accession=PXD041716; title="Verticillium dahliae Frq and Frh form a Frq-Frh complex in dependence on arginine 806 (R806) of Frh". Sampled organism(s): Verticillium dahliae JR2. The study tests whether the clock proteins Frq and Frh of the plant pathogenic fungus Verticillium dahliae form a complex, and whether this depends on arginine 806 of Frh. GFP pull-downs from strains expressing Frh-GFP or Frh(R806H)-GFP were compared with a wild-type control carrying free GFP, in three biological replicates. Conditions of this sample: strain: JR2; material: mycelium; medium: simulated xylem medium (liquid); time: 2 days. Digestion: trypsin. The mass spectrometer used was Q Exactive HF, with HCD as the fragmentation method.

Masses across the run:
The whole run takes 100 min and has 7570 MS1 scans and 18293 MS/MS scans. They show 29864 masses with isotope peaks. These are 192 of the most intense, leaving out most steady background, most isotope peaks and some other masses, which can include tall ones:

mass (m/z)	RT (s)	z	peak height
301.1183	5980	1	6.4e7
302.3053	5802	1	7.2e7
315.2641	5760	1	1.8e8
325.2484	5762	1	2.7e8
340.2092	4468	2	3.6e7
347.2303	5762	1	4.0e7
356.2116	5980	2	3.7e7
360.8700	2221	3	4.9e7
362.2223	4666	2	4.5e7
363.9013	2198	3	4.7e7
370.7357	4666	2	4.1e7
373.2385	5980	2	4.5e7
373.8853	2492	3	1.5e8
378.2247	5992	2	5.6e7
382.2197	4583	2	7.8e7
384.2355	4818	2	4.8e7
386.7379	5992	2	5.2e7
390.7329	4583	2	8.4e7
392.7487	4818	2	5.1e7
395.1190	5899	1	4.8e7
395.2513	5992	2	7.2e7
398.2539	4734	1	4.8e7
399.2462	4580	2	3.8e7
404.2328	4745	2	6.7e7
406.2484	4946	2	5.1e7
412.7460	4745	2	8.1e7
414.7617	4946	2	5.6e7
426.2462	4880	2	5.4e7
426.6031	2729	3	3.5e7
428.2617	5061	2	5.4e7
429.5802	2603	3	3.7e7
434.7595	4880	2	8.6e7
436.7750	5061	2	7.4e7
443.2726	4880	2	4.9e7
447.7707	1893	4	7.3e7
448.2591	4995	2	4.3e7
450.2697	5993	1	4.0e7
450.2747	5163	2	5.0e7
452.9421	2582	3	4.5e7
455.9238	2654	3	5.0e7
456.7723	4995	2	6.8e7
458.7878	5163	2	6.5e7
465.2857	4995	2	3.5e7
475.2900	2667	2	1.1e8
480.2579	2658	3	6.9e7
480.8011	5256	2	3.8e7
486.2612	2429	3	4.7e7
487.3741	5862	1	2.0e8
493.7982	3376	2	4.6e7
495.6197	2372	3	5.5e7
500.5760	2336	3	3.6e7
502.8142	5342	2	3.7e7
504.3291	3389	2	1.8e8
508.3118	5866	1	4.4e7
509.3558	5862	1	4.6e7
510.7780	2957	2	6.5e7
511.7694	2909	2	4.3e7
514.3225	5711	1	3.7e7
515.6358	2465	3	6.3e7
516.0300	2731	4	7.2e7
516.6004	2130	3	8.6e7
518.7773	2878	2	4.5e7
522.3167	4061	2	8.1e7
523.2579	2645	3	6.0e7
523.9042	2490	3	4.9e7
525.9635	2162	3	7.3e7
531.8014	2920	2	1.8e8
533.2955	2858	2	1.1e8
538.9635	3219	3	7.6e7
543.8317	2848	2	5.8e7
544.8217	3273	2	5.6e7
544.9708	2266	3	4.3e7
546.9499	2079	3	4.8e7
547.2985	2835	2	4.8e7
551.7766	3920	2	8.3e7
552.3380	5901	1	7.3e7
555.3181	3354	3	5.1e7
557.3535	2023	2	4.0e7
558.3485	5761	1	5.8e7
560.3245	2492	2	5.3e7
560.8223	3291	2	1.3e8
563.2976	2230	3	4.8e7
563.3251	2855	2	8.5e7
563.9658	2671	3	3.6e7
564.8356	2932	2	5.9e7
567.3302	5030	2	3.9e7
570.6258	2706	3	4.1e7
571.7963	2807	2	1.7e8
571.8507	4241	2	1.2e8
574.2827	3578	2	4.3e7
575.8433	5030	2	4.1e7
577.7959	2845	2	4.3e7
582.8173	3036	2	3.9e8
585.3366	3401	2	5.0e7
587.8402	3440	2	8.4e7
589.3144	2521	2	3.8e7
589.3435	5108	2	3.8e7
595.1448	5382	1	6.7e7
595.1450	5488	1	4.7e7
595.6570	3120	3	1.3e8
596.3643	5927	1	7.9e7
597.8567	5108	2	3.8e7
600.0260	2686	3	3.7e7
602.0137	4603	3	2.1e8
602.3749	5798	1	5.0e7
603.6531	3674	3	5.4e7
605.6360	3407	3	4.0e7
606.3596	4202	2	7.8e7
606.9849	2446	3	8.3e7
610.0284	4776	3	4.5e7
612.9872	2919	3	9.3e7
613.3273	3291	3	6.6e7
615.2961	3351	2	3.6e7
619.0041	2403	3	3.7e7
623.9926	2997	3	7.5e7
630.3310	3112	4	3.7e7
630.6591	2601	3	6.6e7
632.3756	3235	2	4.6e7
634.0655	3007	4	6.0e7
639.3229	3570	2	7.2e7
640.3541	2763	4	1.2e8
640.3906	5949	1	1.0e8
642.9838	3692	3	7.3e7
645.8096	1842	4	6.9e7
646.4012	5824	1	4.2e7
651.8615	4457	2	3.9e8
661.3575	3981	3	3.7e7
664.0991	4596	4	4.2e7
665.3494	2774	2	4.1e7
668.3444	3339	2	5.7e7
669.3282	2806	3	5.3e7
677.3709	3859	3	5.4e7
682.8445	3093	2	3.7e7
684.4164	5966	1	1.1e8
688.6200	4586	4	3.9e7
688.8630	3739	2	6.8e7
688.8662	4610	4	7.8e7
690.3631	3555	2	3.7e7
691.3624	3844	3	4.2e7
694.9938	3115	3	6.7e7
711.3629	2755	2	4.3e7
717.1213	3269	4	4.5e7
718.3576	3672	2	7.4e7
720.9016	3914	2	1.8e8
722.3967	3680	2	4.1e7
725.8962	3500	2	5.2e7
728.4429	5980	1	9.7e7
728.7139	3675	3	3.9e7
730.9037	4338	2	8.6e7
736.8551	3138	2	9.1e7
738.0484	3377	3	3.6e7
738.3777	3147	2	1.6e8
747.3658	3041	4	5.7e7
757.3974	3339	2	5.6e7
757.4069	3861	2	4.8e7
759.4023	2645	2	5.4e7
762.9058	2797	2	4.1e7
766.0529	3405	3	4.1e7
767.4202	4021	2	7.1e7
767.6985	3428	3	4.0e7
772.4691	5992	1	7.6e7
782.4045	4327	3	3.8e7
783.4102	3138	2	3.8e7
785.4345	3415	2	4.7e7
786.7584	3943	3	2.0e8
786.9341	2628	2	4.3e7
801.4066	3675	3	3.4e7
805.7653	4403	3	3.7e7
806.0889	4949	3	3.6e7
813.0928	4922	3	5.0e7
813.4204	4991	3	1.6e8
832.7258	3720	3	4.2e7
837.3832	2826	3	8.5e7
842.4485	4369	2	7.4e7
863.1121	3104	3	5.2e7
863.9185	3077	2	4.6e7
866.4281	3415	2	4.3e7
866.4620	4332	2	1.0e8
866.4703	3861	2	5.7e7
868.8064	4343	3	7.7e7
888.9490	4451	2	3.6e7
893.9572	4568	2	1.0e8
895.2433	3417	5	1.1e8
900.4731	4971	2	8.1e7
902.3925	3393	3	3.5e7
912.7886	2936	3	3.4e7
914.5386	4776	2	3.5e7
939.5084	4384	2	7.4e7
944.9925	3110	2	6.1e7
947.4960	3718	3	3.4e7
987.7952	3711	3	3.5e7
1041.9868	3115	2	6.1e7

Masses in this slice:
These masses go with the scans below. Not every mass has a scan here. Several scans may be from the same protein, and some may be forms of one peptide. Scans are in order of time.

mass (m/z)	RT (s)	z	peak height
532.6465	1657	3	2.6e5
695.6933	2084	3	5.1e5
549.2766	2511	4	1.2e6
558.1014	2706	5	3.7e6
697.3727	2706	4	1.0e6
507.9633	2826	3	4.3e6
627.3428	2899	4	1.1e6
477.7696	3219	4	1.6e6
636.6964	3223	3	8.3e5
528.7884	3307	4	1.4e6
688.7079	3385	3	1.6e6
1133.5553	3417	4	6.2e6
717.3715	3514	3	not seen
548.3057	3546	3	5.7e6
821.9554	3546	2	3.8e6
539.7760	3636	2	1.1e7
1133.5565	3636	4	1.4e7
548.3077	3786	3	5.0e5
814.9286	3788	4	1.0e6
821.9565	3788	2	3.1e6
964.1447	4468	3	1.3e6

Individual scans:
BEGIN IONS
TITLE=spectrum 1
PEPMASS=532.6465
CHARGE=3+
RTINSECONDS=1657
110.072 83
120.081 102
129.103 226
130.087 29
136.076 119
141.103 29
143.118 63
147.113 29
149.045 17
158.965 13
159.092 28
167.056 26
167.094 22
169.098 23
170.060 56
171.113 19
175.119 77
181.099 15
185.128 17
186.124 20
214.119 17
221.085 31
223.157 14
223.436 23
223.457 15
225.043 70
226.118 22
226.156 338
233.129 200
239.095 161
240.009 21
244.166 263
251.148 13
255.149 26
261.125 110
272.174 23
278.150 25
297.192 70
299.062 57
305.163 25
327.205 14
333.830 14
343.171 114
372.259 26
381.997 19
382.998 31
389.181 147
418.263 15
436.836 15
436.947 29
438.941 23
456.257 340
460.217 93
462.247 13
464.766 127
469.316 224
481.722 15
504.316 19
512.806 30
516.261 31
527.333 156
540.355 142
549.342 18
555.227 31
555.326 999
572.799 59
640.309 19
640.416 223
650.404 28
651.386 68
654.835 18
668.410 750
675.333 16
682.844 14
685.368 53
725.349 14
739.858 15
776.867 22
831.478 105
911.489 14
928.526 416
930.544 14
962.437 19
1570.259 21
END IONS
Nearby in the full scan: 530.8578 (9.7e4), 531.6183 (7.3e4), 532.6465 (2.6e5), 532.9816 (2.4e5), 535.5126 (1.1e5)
First choice: RADLVIPYQAPKPK
Certainty: 99%
Fragment assignments: y1 +K = 147.113, y2 +P = 244.166, y3 +K = 372.259, y4 +P = 469.316, y5 +A = 540.355, y7 +YQ = 831.478, b3 +RAD = 343.171, b4 +L = 456.257, b5 +V = 555.326, b6 +I = 668.410, b8 +PY = 928.526, b8²⁺ = 464.766, y1-H2O = 129.103, y1-NH3 = 130.087, y2-H2O = 226.156, b6-H2O = 650.404, b6-NH3 = 651.386, b8-NH3 = 911.489, a5 = 527.333, a6 = 640.416, int. AP-CO = 141.103, int. AP = 169.098, int. PY-CO = 233.129, int. PY = 261.125, int. APK = 297.192, int. PYQ = 389.181, int. PYQA = 460.217, int. PYQAPK = 685.368, imm. Y = 136.076

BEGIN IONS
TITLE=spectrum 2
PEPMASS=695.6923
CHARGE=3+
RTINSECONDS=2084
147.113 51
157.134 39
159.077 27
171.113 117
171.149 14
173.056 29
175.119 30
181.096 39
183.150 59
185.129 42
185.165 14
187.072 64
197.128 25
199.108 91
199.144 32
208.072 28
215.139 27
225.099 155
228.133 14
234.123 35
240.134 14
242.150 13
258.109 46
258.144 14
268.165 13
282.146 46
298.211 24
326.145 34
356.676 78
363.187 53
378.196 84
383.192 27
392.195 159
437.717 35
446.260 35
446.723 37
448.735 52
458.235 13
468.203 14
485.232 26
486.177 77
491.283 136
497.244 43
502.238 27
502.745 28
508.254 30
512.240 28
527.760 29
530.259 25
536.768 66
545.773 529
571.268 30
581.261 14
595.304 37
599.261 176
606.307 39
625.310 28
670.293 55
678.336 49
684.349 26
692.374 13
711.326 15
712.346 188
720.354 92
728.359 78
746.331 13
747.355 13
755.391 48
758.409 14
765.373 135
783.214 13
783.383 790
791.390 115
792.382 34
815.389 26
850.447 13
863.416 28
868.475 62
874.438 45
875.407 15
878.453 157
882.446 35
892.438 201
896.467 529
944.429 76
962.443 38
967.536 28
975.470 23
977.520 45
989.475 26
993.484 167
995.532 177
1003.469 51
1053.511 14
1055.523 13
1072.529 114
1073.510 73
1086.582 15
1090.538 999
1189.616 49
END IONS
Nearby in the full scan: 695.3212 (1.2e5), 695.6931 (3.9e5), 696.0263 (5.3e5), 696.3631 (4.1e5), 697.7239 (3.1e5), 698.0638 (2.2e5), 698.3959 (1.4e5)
First choice: SHTC(cam)ILALVPTTANDKSEK
Certainty: 99%
Fragment assignments: y1 +K = 147.113, y3 +SE = 363.187, y4 +K = 491.283, y5 +D = 606.307, y6 +N = 720.354, y7 +A = 791.390, y8 +T = 892.438, y8²⁺ = 446.723, y9 +T = 993.484, y9²⁺ = 497.244, y10 +P = 1090.538, y10²⁺ = 545.773, y11 +V = 1189.616, y11²⁺ = 595.304, b2 +SH = 225.099, b3 +T = 326.145, b4 +C(cam) = 486.177, b5 +I = 599.261, b6 +L = 712.346, b6²⁺ = 356.676, b7 +A = 783.383, b7²⁺ = 392.195, b8 +L = 896.467, b8²⁺ = 448.735, b9 +V = 995.532, y2-H2O = 258.144, y8-NH3 = 875.407, y8-H2O²⁺ = 437.717, y9-H2O = 975.470, y10-H2O = 1072.529, y10-NH3 = 1073.510, y10-H2O²⁺ = 536.768, b7-H2O = 765.373, b7-H2O²⁺ = 383.192, b8-H2O = 878.453, b9-H2O = 977.520, a5 = 571.268, a6 = 684.349, a7 = 755.391, a8 = 868.475, a9 = 967.536, int. LA-CO = 157.134, int. PT-CO = 171.113, int. PT-H2O = 181.096, int. LA = 185.129, int. VP = 197.128, int. PT = 199.108, int. ILA = 298.211, int. PTTAN = 485.232

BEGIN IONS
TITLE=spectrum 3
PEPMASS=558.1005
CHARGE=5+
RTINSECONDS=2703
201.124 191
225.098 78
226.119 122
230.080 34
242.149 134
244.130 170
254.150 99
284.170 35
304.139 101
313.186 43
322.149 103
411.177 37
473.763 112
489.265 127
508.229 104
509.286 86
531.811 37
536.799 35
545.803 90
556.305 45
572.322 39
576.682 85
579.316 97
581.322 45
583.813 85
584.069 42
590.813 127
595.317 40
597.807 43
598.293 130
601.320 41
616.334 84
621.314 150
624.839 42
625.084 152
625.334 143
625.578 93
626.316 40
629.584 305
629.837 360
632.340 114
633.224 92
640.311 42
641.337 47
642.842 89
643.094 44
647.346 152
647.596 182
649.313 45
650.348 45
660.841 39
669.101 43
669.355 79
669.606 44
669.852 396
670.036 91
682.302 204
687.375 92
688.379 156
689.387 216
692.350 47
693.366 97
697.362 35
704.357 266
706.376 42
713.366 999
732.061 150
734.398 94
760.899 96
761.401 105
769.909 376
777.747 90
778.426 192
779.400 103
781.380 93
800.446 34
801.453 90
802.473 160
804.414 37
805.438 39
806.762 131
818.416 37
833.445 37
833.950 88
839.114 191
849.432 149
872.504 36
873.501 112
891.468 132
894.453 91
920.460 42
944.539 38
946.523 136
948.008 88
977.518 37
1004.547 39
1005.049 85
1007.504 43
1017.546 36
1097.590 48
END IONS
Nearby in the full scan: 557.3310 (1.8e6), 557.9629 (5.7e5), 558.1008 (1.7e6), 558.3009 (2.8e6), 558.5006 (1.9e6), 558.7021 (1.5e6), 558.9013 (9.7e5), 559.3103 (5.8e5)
First choice: LSAPSHWLLDKLSGTYAPRPSAGPHK
Certainty: 99%
Fragment assignments: y2 +HK = 284.170, y5 +AGP = 509.286, y7 +PS = 693.366, y9 +PR = 946.523, y9²⁺ = 473.763, y10 +A = 1017.546, y11²⁺ +Y = 590.813, y12²⁺ +T = 641.337, y13²⁺ +G = 669.852, y14²⁺ +S = 713.366, y15²⁺ +L = 769.909, y16²⁺ +K = 833.950, y16³⁺ = 556.305, y17²⁺ +D = 891.468, y18²⁺ +L = 948.008, y18³⁺ = 632.340, y19²⁺ +L = 1004.547, y19³⁺ = 670.036, y20²⁺ +W = 1097.590, y20³⁺ = 732.061, y21³⁺ +H = 777.747, y22³⁺ +S = 806.762, y23³⁺ +P = 839.114, b2 +LS = 201.124, b11²⁺ = 624.839, y13-H2O²⁺ = 660.841, y14-H2O²⁺ = 704.357, y15-H2O²⁺ = 760.899, y15-NH3²⁺ = 761.401, b3-H2O = 254.150, b11-NH3²⁺ = 616.334, int. SH = 225.098, int. AGP = 226.119, int. DK = 244.130, int. PSH-H2O = 304.139, int. PSH = 322.149, int. SHW = 411.177, int. PSHW = 508.229, int. PSHWL = 621.314, int. PSHWLL = 734.398, y19²⁺+i = 1005.049

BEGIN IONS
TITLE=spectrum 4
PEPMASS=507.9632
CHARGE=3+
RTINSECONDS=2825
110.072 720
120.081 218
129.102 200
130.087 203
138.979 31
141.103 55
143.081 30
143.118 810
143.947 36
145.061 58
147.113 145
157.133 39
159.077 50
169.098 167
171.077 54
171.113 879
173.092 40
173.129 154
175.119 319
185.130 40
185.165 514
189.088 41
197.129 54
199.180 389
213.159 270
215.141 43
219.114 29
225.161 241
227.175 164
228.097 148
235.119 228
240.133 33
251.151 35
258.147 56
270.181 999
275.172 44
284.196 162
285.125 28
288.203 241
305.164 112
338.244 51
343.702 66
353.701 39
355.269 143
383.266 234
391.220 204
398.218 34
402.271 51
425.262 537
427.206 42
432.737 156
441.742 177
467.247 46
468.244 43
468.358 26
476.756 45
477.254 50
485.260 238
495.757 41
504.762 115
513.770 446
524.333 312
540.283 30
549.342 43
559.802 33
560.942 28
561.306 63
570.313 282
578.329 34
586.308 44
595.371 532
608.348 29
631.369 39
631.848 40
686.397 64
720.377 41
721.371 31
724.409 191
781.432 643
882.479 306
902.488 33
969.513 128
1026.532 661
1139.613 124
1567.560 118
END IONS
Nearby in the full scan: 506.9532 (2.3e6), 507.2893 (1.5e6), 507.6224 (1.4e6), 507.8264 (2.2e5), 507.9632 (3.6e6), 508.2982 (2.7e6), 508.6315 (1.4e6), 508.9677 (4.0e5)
First choice: GLVILGSTGEAVHLR
Certainty: 99%
Fragment assignments: y1 +R = 175.119, y2 +L = 288.203, y3 +H = 425.262, y4 +V = 524.333, y5 +A = 595.371, y6 +E = 724.409, y7 +G = 781.432, y7²⁺ = 391.220, y8 +T = 882.479, y8²⁺ = 441.742, y9 +S = 969.513, y9²⁺ = 485.260, y10 +G = 1026.532, y10²⁺ = 513.770, y11 +L = 1139.613, y11²⁺ = 570.313, b2 +GL = 171.113, b3 +V = 270.181, b4 +I = 383.266, y6-H2O²⁺ = 353.701, y8-H2O²⁺ = 432.737, y10-H2O²⁺ = 504.762, y11-H2O²⁺ = 561.306, a2 = 143.118, a4 = 355.269, int. GS = 145.061, int. TG = 159.077, int. ST-H2O = 171.077, int. LV-CO = 185.165, int. ST = 189.088, int. IL-CO = 199.180, int. LV = 213.159, int. IL = 227.175, int. LGS-H2O = 240.133, int. HL = 251.151, int. LGS = 258.147, int. ILG = 284.196, imm. H = 110.072

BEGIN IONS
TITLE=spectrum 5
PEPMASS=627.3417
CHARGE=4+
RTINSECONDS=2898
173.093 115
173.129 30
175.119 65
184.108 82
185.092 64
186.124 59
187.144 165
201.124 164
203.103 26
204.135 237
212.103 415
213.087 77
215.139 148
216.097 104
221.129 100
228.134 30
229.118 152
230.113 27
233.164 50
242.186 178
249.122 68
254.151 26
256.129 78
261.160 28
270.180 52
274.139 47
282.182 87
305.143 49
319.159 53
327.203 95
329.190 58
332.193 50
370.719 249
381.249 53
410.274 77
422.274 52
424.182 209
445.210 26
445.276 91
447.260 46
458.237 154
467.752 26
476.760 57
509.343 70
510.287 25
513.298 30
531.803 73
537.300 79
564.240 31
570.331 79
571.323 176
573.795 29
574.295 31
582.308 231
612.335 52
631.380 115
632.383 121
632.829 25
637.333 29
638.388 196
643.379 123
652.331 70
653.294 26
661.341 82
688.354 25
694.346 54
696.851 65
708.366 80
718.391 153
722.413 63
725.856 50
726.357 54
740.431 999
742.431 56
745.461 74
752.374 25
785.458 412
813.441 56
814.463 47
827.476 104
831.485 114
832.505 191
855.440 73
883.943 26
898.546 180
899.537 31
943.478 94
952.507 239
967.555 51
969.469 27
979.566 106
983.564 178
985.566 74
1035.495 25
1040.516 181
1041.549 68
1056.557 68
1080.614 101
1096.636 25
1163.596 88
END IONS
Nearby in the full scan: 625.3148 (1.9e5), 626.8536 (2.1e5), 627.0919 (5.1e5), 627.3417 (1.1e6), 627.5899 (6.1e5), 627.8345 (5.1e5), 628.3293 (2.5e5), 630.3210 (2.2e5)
First choice: KPAIVEFLSQAGTPNPDPPVKDGK picked at isotope +1
Certainty: 98%
Fragment assignments: y2 +GK = 204.135, y3 +D = 319.159, y4 +K = 447.260, y6 +PV = 643.379, y7 +P = 740.431, y7²⁺ = 370.719, y8 +D = 855.440, y9 +P = 952.507, y9²⁺ = 476.760, y11 +PN = 1163.596, y11²⁺ = 582.308, y12²⁺ +T = 632.829, y13²⁺ +G = 661.341, y14²⁺ +A = 696.851, y17³⁺ +LSQ = 574.295, b4 = 410.274, b5 +V = 509.343, b6 +E = 638.388, b7 +F = 785.458, b8 +L = 898.546, b9 +S = 985.566, y2-H2O = 186.124, y7-H2O = 722.413, y9-H2O²⁺ = 467.752, y11-NH3²⁺ = 573.795, y13-H2O²⁺ = 652.331, y14-NH3²⁺ = 688.354, y15-NH3²⁺ = 752.374, b9-H2O = 967.555, b12-H2O²⁺ = 612.335, int. AGT-H2O = 212.103, int. AGT = 230.113, int. GTP = 256.129, int. PAI = 282.182, int. PAIV = 381.249, int. PPVK = 422.274, int. PNPD = 424.182, int. PPVKD = 537.300

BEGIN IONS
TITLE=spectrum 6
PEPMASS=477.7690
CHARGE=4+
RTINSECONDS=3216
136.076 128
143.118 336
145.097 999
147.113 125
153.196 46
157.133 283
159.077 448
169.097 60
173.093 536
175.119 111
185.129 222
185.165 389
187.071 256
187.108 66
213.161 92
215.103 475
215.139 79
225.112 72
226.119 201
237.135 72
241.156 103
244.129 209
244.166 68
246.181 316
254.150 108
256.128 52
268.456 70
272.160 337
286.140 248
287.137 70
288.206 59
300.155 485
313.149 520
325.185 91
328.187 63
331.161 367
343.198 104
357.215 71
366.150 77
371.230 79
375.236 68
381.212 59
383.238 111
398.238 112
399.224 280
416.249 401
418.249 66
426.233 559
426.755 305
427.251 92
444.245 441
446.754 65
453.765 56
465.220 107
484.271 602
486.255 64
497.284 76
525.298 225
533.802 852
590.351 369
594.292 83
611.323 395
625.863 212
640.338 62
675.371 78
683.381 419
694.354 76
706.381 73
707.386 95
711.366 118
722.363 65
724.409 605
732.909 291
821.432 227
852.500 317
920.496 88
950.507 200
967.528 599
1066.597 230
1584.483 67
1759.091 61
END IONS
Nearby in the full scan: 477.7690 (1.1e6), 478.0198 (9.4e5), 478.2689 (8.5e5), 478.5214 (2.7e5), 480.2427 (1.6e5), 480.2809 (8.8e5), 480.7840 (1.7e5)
First choice: TATGIVDALVDKINNHVK
Certainty: 99%
Fragment assignments: y1 +K = 147.113, y2 +V = 246.181, y3 +H = 383.238, y4 +N = 497.284, y5 +N = 611.323, y6 +I = 724.409, y7 +K = 852.500, y7²⁺ = 426.755, y8 +D = 967.528, y8²⁺ = 484.271, y9 +V = 1066.597, y9²⁺ = 533.802, y10²⁺ +L = 590.351, y11²⁺ +A = 625.863, y12²⁺ +D = 683.381, y13²⁺ +V = 732.909, b2 +TA = 173.093, b4 +TG = 331.161, b5 +I = 444.245, y5-NH3 = 594.292, y6-NH3 = 707.386, y7-NH3²⁺ = 418.249, y8-NH3 = 950.507, b3-H2O = 256.128, b4-H2O = 313.149, b5-H2O = 426.233, b6-H2O = 525.298, b7-H2O = 640.338, b8-H2O = 711.366, a2 = 145.097, a5 = 416.249, int. AL-CO = 157.133, int. TG = 159.077, int. AL = 185.129, int. IV-CO = 185.165, int. DA = 187.071, int. VD-CO = 187.108, int. IV = 213.161, int. VD = 215.103, int. HV = 237.135, int. DK = 244.129, int. TGI-H2O = 254.150, int. TGI = 272.160, int. VDA = 286.140, int. DAL = 300.155, int. IVD = 328.187, int. VDK = 343.198, int. DKI = 357.215, int. NNH = 366.150, int. TGIV = 371.230, int. IVDA = 399.224, int. NNHV = 465.220

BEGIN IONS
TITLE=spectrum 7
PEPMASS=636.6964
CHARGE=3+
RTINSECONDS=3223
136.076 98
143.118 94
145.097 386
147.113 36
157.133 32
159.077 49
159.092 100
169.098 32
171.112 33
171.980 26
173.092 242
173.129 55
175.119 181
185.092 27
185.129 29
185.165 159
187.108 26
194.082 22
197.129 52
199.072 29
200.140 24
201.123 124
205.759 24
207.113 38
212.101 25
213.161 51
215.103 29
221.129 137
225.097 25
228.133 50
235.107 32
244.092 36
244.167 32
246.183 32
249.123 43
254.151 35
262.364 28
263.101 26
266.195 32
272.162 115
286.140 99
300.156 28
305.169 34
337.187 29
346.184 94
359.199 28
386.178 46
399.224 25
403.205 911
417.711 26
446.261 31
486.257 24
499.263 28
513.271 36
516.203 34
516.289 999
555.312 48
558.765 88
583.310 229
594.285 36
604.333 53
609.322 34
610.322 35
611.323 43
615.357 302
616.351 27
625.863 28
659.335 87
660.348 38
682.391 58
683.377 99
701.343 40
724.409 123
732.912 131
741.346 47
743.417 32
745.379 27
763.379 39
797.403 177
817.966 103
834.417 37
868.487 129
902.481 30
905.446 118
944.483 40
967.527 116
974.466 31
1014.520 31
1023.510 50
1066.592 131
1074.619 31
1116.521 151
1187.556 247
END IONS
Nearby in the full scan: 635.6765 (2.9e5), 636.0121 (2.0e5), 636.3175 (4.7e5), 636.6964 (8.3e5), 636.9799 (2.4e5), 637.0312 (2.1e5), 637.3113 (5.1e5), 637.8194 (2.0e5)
The same neutral mass as scan 6, at another charge and at about the same time. Shared peaks include scan 6's y2, y5, y6, y8, y9, y11²⁺, y12²⁺ and y13²⁺.
First choice: TATGIVDALVDKINNHVK
Certainty: 90%
Fragment assignments: y1 +K = 147.113, y2 +V = 246.183, y5 +NNH = 611.323, y6 +I = 724.409, y8 +DK = 967.527, y9 +V = 1066.592, y11²⁺ +AL = 625.863, y12²⁺ +D = 683.377, y13²⁺ +V = 732.912, y15²⁺ +GI = 817.966, y16²⁺ +T = 868.487, b2 +TA = 173.092, a2 = 145.097

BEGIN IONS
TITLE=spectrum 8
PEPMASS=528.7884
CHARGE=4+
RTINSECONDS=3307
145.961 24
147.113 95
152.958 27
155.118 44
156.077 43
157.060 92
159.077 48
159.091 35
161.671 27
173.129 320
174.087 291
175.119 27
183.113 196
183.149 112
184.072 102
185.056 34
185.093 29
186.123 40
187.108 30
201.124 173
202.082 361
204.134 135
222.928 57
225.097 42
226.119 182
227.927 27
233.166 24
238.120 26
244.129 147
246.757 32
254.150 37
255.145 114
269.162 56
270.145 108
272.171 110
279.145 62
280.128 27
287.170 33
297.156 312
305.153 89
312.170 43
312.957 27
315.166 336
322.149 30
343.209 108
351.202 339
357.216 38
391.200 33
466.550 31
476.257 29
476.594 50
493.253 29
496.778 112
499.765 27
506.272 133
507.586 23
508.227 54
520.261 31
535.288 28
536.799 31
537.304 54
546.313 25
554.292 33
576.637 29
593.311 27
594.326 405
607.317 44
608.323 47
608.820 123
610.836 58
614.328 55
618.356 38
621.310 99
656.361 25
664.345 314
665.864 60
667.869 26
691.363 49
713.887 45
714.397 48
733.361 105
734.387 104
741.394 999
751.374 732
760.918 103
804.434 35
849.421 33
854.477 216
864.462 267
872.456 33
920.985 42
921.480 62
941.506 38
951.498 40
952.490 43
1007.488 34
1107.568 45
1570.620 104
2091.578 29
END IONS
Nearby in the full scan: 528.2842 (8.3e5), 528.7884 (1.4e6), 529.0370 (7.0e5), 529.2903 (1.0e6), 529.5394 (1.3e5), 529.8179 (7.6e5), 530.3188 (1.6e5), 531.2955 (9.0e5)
Against scan 3, this peptide measures about 674.34 Da lighter. The peaks in common include scan 3's b2. Moved by the same mass, divided by the ion's charge: that scan's y10 to 343.209 (y3 here), y16²⁺ to 496.778 (y9²⁺ here), y17²⁺ to 554.292 (y10²⁺ here), y18²⁺ to 610.836 (y11²⁺ here).
First choice: LSAPSHWLLDKLSGTYAPR
Certainty: 99%
Fragment assignments: y1 +R = 175.119, y2 +P = 272.171, y3 +A = 343.209, y4 +Y = 506.272, y5 +T = 607.317, y6 +G = 664.345, y7 +S = 751.374, y8 +L = 864.462, y9²⁺ +K = 496.778, y10 +D = 1107.568, y10²⁺ = 554.292, y11²⁺ +L = 610.836, y15²⁺ = 872.456, b2 +LS = 201.124, b6 = 593.311, b6²⁺ = 297.156, b17²⁺ = 920.985, b17³⁺ = 614.328, y2-NH3 = 255.145, y7-H2O = 733.361, b2-H2O = 183.113, b3-H2O = 254.150, b4-H2O = 351.202, a2 = 173.129, int. PSH = 322.149, int. LDK = 357.216, int. PSHW = 508.227, imm. W = 159.091, b17²⁺+i = 921.480

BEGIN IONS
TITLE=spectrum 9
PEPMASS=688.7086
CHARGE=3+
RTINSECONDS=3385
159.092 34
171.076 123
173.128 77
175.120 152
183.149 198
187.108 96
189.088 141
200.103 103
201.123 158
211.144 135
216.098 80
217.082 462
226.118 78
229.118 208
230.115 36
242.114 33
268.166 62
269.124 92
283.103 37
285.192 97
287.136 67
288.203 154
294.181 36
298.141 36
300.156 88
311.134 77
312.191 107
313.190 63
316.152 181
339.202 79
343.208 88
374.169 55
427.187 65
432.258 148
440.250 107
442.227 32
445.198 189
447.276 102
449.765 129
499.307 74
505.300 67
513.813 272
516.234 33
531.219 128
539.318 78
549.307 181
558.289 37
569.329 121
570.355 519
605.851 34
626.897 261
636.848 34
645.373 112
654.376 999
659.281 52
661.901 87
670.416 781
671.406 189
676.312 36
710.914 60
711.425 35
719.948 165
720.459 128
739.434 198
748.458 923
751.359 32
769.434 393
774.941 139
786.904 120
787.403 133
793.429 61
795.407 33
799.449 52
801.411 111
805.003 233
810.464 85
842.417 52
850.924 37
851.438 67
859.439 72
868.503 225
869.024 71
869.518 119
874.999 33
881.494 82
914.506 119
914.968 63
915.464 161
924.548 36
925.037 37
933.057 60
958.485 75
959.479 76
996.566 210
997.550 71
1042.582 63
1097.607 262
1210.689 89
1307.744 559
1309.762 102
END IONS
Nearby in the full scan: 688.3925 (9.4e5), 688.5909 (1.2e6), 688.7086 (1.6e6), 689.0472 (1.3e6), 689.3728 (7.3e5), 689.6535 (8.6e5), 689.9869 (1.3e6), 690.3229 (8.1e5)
First choice: TDVEAAGLPLTQVVTHGSLR
Certainty: 99%
Fragment assignments: y1 +R = 175.120, y2 +L = 288.203, y4 +GS = 432.258, y7 +VTH = 769.434, y8 +V = 868.503, y9 +Q = 996.566, y10 +T = 1097.607, y10²⁺ = 549.307, y11 +L = 1210.689, y11²⁺ = 605.851, y12 +P = 1307.744, y12²⁺ = 654.376, y13²⁺ +L = 710.914, y14²⁺ +G = 739.434, y15²⁺ +A = 774.941, y16²⁺ +A = 810.464, y17²⁺ +E = 874.999, b2 +TD = 217.082, b3 +V = 316.152, b4 +E = 445.198, b5 +A = 516.234, y12-H2O²⁺ = 645.373, b3-H2O = 298.141, b4-H2O = 427.187, a2 = 189.088, int. AAG = 200.103, int. GLP = 268.166, int. PLT-H2O = 294.181, int. VEA = 300.156, int. PLT = 312.191, int. AAGL = 313.190, int. AGLP = 339.202, int. PLTQ = 440.250, int. PLTQV = 539.318

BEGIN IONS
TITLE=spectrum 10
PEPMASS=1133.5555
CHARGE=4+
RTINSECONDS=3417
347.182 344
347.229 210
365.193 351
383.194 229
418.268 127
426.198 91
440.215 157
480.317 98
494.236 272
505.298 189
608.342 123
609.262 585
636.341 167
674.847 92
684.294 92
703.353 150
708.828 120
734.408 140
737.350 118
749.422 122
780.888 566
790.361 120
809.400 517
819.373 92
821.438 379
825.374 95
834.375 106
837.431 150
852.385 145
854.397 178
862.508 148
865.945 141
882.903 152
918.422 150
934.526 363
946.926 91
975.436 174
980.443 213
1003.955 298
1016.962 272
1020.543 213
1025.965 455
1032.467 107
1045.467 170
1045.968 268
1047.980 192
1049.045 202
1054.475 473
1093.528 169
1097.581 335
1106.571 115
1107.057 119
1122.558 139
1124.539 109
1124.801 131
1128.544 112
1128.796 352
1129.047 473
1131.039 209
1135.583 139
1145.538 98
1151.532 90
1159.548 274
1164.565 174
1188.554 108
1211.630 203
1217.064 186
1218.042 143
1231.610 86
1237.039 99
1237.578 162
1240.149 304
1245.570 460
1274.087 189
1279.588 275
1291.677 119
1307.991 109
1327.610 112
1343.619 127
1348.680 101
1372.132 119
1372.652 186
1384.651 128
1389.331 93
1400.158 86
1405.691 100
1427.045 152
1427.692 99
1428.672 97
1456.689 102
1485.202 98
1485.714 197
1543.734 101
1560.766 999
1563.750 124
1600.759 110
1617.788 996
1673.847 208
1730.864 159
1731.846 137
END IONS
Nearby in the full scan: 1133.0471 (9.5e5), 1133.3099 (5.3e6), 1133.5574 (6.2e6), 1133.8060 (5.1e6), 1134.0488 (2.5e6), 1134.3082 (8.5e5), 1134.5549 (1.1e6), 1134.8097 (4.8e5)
First choice: no reliable match

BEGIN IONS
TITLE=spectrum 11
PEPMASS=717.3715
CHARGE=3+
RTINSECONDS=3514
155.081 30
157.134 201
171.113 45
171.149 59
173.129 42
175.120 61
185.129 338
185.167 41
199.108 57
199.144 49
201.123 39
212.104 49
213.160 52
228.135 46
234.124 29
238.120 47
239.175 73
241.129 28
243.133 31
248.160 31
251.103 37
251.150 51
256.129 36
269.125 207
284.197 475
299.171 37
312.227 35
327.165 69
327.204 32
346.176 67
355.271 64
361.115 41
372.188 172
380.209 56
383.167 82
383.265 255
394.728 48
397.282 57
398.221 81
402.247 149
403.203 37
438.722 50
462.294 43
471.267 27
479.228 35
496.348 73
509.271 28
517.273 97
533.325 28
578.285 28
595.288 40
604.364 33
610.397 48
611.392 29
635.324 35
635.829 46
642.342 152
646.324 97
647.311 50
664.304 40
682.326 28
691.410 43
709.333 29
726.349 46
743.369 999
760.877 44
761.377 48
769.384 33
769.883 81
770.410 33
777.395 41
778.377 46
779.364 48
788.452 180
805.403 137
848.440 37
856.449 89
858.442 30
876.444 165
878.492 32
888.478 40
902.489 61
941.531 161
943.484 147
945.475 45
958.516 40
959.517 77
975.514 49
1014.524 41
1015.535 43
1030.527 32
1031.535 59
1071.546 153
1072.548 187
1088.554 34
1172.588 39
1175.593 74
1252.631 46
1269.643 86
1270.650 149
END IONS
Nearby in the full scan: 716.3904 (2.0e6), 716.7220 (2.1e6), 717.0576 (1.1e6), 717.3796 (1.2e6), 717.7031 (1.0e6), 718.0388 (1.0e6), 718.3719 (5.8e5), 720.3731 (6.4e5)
First choice: HLFPFYAVSGENPSAATLTK
Certainty: 99%
Fragment assignments: y2 +TK = 248.160, y4 +TL = 462.294, y5 +A = 533.325, y6 +A = 604.364, y7 +S = 691.410, y8 +P = 788.452, y8²⁺ = 394.728, y9 +N = 902.489, y10 +E = 1031.535, y11 +G = 1088.554, y12 +S = 1175.593, b2 +HL = 251.150, b3 +F = 398.221, b5 +PF = 642.342, b6 +Y = 805.403, b6²⁺ = 403.203, b7 +A = 876.444, b7²⁺ = 438.722, b8 +V = 975.514, y10-NH3 = 1014.524, y11-NH3 = 1071.546, b3-H2O = 380.209, b7-H2O = 858.442, a7 = 848.440, int. PSA-H2O = 238.120, int. PSA = 256.129, int. PSAA = 327.165, int. PFYA = 479.228, y10-NH3+i = 1015.535, y11-NH3+i = 1072.548

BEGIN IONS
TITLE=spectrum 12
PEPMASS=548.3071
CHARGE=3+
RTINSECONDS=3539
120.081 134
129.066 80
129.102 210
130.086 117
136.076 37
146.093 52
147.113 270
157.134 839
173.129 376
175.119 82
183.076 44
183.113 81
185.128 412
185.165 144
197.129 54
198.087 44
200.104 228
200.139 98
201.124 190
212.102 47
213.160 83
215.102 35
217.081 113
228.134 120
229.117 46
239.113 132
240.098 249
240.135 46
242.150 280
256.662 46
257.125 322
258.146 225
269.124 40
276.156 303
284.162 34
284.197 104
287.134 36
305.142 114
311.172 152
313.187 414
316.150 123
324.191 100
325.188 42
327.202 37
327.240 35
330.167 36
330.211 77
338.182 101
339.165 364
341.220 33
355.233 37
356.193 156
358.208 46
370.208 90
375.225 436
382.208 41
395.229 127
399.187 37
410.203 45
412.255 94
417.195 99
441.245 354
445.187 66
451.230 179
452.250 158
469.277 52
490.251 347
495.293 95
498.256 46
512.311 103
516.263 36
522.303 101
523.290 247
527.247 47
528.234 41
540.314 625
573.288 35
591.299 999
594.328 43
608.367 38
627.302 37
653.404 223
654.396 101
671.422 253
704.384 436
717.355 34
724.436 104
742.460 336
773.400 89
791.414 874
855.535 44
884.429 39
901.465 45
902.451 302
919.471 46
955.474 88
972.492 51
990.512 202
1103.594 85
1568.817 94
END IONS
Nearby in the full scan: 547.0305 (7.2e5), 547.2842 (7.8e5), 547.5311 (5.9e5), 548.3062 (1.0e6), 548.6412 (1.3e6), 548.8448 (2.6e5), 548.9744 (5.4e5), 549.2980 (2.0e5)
First choice: ALQQVLAQSITDVEK
Certainty: 99%
Fragment assignments: y1 +K = 147.113, y2 +E = 276.156, y3 +V = 375.225, y4 +D = 490.251, y5 +T = 591.299, y6 +I = 704.384, y7 +S = 791.414, y8 +Q = 919.471, y9 +A = 990.512, y10 +L = 1103.594, b2 +AL = 185.128, b3 +Q = 313.187, b4 +Q = 441.245, b5 +V = 540.314, b6 +L = 653.404, b7 +A = 724.436, y1-H2O = 129.102, y1-NH3 = 130.086, y2-H2O = 258.146, y5-H2O = 573.288, y7-H2O = 773.400, y8-H2O = 901.465, y8-NH3 = 902.451, y9-H2O = 972.492, b5-H2O = 522.303, b5-NH3 = 523.290, a2 = 157.134, int. SI-CO = 173.129, int. SI-H2O = 183.113, int. VL-CO = 185.165, int. AQ = 200.104, int. QV-CO = 200.139, int. SI = 201.124, int. VL = 213.160, int. DV = 215.102, int. TD = 217.081, int. QV = 228.134, int. VE = 229.117, int. LQ = 242.150, int. QQ = 257.125, int. AQS-H2O = 269.124, int. VLA = 284.197, int. AQS = 287.134, int. TDV = 316.150, int. ITD = 330.167, int. QVL = 341.220, int. QQV = 356.193, int. LQQ = 370.208, int. QVLA = 412.255, int. SITD = 417.195, int. LQQV = 469.277

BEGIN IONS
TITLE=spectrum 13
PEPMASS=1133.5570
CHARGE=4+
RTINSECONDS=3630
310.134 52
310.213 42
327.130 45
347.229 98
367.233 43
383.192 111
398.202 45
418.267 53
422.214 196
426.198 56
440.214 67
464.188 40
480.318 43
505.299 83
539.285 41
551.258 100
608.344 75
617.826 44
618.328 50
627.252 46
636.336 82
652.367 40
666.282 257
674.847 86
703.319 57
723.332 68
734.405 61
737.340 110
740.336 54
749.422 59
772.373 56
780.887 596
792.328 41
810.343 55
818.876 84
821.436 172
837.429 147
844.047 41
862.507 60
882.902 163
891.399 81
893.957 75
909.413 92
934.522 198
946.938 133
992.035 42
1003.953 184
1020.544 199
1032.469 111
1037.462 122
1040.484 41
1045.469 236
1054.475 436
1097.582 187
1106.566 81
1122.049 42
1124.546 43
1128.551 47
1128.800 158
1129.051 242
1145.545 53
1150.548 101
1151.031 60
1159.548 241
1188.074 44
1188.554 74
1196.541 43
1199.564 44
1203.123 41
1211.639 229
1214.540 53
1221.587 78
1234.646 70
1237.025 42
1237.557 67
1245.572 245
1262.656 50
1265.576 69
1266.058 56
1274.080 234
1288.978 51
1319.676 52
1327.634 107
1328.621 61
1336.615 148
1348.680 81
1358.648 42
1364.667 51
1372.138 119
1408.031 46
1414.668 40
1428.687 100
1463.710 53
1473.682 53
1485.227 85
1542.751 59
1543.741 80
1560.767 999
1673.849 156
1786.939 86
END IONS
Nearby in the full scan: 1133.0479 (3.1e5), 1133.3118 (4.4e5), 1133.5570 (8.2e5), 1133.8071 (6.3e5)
First choice: EGEEPVPSFC(cam)LMDVQGISLTLYVYQLRKDDNGNESVAVEK picked at isotope +2
Certainty: 35%
Competing matches: GVARPGLHGNGFGDGEFSQFC(cam)TEEC(cam)GVPIDKQILPVARFIR (5%)
More than one sequence is compatible with the scan.
Fragment assignments for the first candidate: y14 = 1560.767, y14²⁺ = 780.887, y15 +L = 1673.849, y15²⁺ = 837.429, y14-H2O = 1542.751, y14-NH3 = 1543.741, y14-NH3²⁺ = 772.373, precursor-H2O⁴⁺ = 1128.551, precursor-NH3⁴⁺ = 1128.800, int. LYVY = 539.285, precursor-NH3⁴⁺+i = 1129.051

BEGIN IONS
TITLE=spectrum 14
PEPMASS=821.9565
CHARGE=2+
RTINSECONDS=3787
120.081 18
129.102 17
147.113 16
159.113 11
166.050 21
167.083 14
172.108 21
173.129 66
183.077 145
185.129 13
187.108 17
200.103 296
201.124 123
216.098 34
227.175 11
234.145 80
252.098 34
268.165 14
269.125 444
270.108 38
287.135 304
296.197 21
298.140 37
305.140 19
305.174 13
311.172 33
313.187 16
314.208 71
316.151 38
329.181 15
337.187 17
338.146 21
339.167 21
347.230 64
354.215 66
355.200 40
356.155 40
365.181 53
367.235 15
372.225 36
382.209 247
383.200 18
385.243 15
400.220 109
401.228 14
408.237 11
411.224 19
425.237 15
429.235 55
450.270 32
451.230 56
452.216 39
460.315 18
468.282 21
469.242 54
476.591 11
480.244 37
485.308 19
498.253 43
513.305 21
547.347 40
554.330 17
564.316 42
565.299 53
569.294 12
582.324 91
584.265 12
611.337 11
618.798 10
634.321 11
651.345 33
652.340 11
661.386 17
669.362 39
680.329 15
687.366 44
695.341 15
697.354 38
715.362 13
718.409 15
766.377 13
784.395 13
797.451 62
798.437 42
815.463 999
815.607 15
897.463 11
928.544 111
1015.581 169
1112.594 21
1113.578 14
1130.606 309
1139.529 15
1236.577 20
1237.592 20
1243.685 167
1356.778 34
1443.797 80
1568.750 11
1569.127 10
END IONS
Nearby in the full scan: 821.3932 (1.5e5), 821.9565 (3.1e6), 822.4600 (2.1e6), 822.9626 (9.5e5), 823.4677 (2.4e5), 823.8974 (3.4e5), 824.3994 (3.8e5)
First choice: AQSLIDSLPGNSLLSK
Certainty: 99%
Fragment assignments: y1 +K = 147.113, y2 +S = 234.145, y3 +L = 347.230, y4 +L = 460.315, y5 +S = 547.347, y6 +N = 661.386, y7 +G = 718.409, y8 +P = 815.463, y8²⁺ = 408.237, y9 +L = 928.544, y10 +S = 1015.581, y11 +D = 1130.606, y12 +I = 1243.685, y13 +L = 1356.778, y14 +S = 1443.797, b2 +AQ = 200.103, b3 +S = 287.135, b4 +L = 400.220, b5 +I = 513.305, b7 +DS = 715.362, y1-H2O = 129.102, y8-H2O = 797.451, y8-NH3 = 798.437, y11-H2O = 1112.594, y11-NH3 = 1113.578, b2-NH3 = 183.077, b3-H2O = 269.125, b3-NH3 = 270.108, b4-H2O = 382.209, b7-H2O = 697.354, a2 = 172.108, a4 = 372.225, a5 = 485.308, a7 = 687.366, int. SL-CO = 173.129, int. SL = 201.124, int. QS = 216.098, int. LI = 227.175, int. LPG = 268.165, int. SLI-H2O = 296.197, int. IDS-H2O = 298.140, int. QSL-H2O = 311.172, int. SLI = 314.208, int. IDS = 316.151, int. QSL = 329.181, int. SLPG = 355.200, int. PGNS = 356.155, int. SLID = 429.235, int. PGNSL = 469.242, int. PGNSLL = 582.324

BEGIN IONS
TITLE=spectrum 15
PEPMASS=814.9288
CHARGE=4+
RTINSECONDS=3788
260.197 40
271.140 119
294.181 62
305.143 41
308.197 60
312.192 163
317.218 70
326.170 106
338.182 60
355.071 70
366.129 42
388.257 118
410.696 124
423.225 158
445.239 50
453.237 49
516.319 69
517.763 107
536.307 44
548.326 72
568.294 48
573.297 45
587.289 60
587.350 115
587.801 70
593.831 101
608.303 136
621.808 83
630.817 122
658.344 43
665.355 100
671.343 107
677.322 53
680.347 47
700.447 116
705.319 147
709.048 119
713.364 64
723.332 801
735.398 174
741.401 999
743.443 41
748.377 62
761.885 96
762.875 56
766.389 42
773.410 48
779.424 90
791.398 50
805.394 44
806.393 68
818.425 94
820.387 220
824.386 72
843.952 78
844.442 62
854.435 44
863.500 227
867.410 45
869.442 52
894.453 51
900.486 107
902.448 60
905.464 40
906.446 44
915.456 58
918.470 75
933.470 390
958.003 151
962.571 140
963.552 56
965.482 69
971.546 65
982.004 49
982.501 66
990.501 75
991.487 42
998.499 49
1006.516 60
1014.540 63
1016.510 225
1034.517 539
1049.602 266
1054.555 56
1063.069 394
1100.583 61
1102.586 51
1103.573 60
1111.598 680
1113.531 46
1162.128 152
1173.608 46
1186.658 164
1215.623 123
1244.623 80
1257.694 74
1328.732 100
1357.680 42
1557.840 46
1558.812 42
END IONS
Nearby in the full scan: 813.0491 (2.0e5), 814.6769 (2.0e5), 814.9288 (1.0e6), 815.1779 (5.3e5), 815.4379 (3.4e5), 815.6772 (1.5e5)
First choice: KSAASYDPITPPLDLETQAAHSVYLAQAGIK picked at isotope +1
Certainty: 99%
Fragment assignments: y2 +IK = 260.197, y3 +G = 317.218, y4 +A = 388.257, y5 +Q = 516.319, y6 +A = 587.350, y6²⁺ = 294.181, y8 +YL = 863.500, y9 +V = 962.571, y10 +S = 1049.602, y11 +H = 1186.658, y11²⁺ = 593.831, y12 +A = 1257.694, y13 +A = 1328.732, y15 +TQ = 1557.840, y15²⁺ = 779.424, y16²⁺ +E = 843.952, y17²⁺ +L = 900.486, y18²⁺ +D = 958.003, y19²⁺ +L = 1014.540, y20²⁺ +P = 1063.069, y20³⁺ = 709.048, y21²⁺ +P = 1111.598, y21³⁺ = 741.401, y22²⁺ +T = 1162.128, b5 = 445.239, b6 +Y = 608.303, b7 +D = 723.332, b8 +P = 820.387, b8²⁺ = 410.696, b9 +I = 933.470, b10 +T = 1034.517, b10²⁺ = 517.763, y20-NH3²⁺ = 1054.555, y21-H2O²⁺ = 1102.586, b7-H2O = 705.319, b9-H2O = 915.456, b10-H2O = 1016.510, b19-NH3²⁺ = 991.487, a10 = 1006.516, int. QAA = 271.140, int. PPL = 308.197, int. PIT = 312.192, int. DPI = 326.170, int. SYD = 366.129, int. PPLD = 423.225, int. PPLDL = 536.307, int. PPLDLE = 665.355

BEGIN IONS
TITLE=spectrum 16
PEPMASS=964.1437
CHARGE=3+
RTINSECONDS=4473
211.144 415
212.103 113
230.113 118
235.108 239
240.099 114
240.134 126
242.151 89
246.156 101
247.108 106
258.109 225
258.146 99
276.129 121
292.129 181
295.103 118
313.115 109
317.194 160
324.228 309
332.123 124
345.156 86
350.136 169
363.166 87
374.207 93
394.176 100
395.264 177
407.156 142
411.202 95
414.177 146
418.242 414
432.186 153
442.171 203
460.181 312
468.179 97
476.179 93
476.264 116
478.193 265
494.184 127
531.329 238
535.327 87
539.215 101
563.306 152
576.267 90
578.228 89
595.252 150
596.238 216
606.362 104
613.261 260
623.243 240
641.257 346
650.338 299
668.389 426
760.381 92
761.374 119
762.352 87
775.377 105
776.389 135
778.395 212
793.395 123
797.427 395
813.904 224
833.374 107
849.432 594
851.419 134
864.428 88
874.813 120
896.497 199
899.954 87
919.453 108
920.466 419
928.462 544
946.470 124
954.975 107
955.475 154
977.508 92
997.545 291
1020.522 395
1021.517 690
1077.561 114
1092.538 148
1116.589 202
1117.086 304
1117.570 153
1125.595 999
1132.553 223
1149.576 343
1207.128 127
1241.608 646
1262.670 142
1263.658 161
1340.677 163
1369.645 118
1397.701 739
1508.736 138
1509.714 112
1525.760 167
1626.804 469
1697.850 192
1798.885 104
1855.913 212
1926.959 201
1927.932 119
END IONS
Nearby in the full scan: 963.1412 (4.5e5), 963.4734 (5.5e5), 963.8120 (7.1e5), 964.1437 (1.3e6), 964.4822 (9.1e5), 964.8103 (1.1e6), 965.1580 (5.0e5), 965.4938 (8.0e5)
First choice: AGFSDYPIIAGTATQGVDETVEHLTAAR
Certainty: 99%
Fragment assignments: y2 +AR = 246.156, y3 +A = 317.194, y4 +T = 418.242, y5 +L = 531.329, y6 +H = 668.389, y7 +E = 797.427, y8 +V = 896.497, y9 +T = 997.545, y11 +DE = 1241.608, y12 +V = 1340.677, y13 +G = 1397.701, y14 +Q = 1525.760, y15 +T = 1626.804, y15²⁺ = 813.904, y16 +A = 1697.850, y16²⁺ = 849.432, y17 +T = 1798.885, y17²⁺ = 899.954, y18 +G = 1855.913, y18²⁺ = 928.462, y19 +A = 1926.959, y20²⁺ +I = 1020.522, y22²⁺ +PI = 1125.595, y23²⁺ +Y = 1207.128, b4 = 363.166, b5 +D = 478.193, b6 +Y = 641.257, b11 = 1092.538, y14-NH3 = 1508.736, y18-H2O²⁺ = 919.453, y19-H2O²⁺ = 954.975, y19-NH3²⁺ = 955.475, y22-H2O²⁺ = 1116.589, y22-NH3²⁺ = 1117.086, b4-H2O = 345.156, b5-H2O = 460.181, b6-H2O = 623.243, b8-H2O = 833.374, b9-H2O = 946.470, a6 = 613.261, int. PI = 211.144, int. TQ-H2O = 212.103, int. TQ = 230.113, int. FS = 235.108, int. IAG = 242.151, int. GFS = 292.129, int. PII = 324.228, int. FSD-H2O = 332.123, int. FSD = 350.136, int. YPI = 374.207, int. PIIA = 395.264, int. GFSD = 407.156

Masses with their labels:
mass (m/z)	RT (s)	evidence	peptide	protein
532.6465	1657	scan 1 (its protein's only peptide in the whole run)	RADLVIPYQAPKPK	Uncharacterized protein (A0A2J8F1Q5) (rests on one peptide)
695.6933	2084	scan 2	SHTC(cam)ILALVPTTANDKSEK	protein disulfide-isomerase (A0A2J8DXY0)
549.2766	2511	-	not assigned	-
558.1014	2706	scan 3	LSAPSHWLLDKLSGTYAPRPSAGPHK	Myb-like domain-containing protein (A0A444RUF7)
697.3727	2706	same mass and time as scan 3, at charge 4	LSAPSHWLLDKLSGTYAPRPSAGPHK	Myb-like domain-containing protein (A0A444RUF7)
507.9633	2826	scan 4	GLVILGSTGEAVHLR	Dihydrodipicolinate synthase (A0A2J8D6K8)
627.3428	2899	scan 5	KPAIVEFLSQAGTPNPDPPVKDGK picked at isotope +1	protein disulfide-isomerase (A0A2J8DXY0)
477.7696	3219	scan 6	TATGIVDALVDKINNHVK	protein disulfide-isomerase (A0A2J8DXY0)
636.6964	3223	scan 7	TATGIVDALVDKINNHVK	protein disulfide-isomerase (A0A2J8DXY0)
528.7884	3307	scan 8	LSAPSHWLLDKLSGTYAPR	Myb-like domain-containing protein (A0A444RUF7)
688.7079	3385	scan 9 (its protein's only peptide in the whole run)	TDVEAAGLPLTQVVTHGSLR	Vacuolar protein sorting-associated protein 29 (A0A366NGX4) (rests on one peptide)
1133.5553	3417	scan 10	not assigned	-
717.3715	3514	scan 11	HLFPFYAVSGENPSAATLTK	protein disulfide-isomerase (A0A2J8DXY0)
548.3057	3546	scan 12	ALQQVLAQSITDVEK	ATP synthase subunit 4 (A0A2J8DAR9)
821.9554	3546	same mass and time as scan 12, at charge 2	ALQQVLAQSITDVEK	ATP synthase subunit 4 (A0A2J8DAR9)
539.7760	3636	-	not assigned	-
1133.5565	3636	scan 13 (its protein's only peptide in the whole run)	EGEEPVPSFC(cam)LMDVQGISLTLYVYQLRKDDNGNESVAVEK picked at isotope +2 (only a guess)	Vacuolar protein sorting-associated protein 29 (A0A366NGX4), if the peptide is right (rests on one peptide)
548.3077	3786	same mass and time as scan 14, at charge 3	AQSLIDSLPGNSLLSK	ATP synthase subunit 4 (A0A2J8DAR9)
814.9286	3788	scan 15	KSAASYDPITPPLDLETQAAHSVYLAQAGIK picked at isotope +1	Dihydrodipicolinate synthase (A0A2J8D6K8)
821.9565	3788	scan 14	AQSLIDSLPGNSLLSK	ATP synthase subunit 4 (A0A2J8DAR9)
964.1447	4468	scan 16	AGFSDYPIIAGTATQGVDETVEHLTAAR	Dihydrodipicolinate synthase (A0A2J8D6K8)

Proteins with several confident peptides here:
- Scans 2, 5, 6, 7 and 11: 4 peptides of protein disulfide-isomerase (BJF96_g9513, A0A2J8DXY0). These scans cover residues 129-146, 233-256, 317-335 and 353-372 of its 489 residues.
- Scans 3 and 8: 2 peptides of Myb-like domain-containing protein (VDGE_02544, A0A444RUF7). These scans cover residues 538-563 of its 788 residues.
- Scans 4, 15 and 16: 3 peptides of Dihydrodipicolinate synthase (BJF96_g2661, A0A2J8D6K8). These scans cover residues 21-66 and 84-111 of its 331 residues.
- Scans 12 and 14: 2 peptides of ATP synthase subunit 4 (BJF96_g2123, A0A2J8DAR9). These scans cover residues 48-63 and 222-236 of its 243 residues.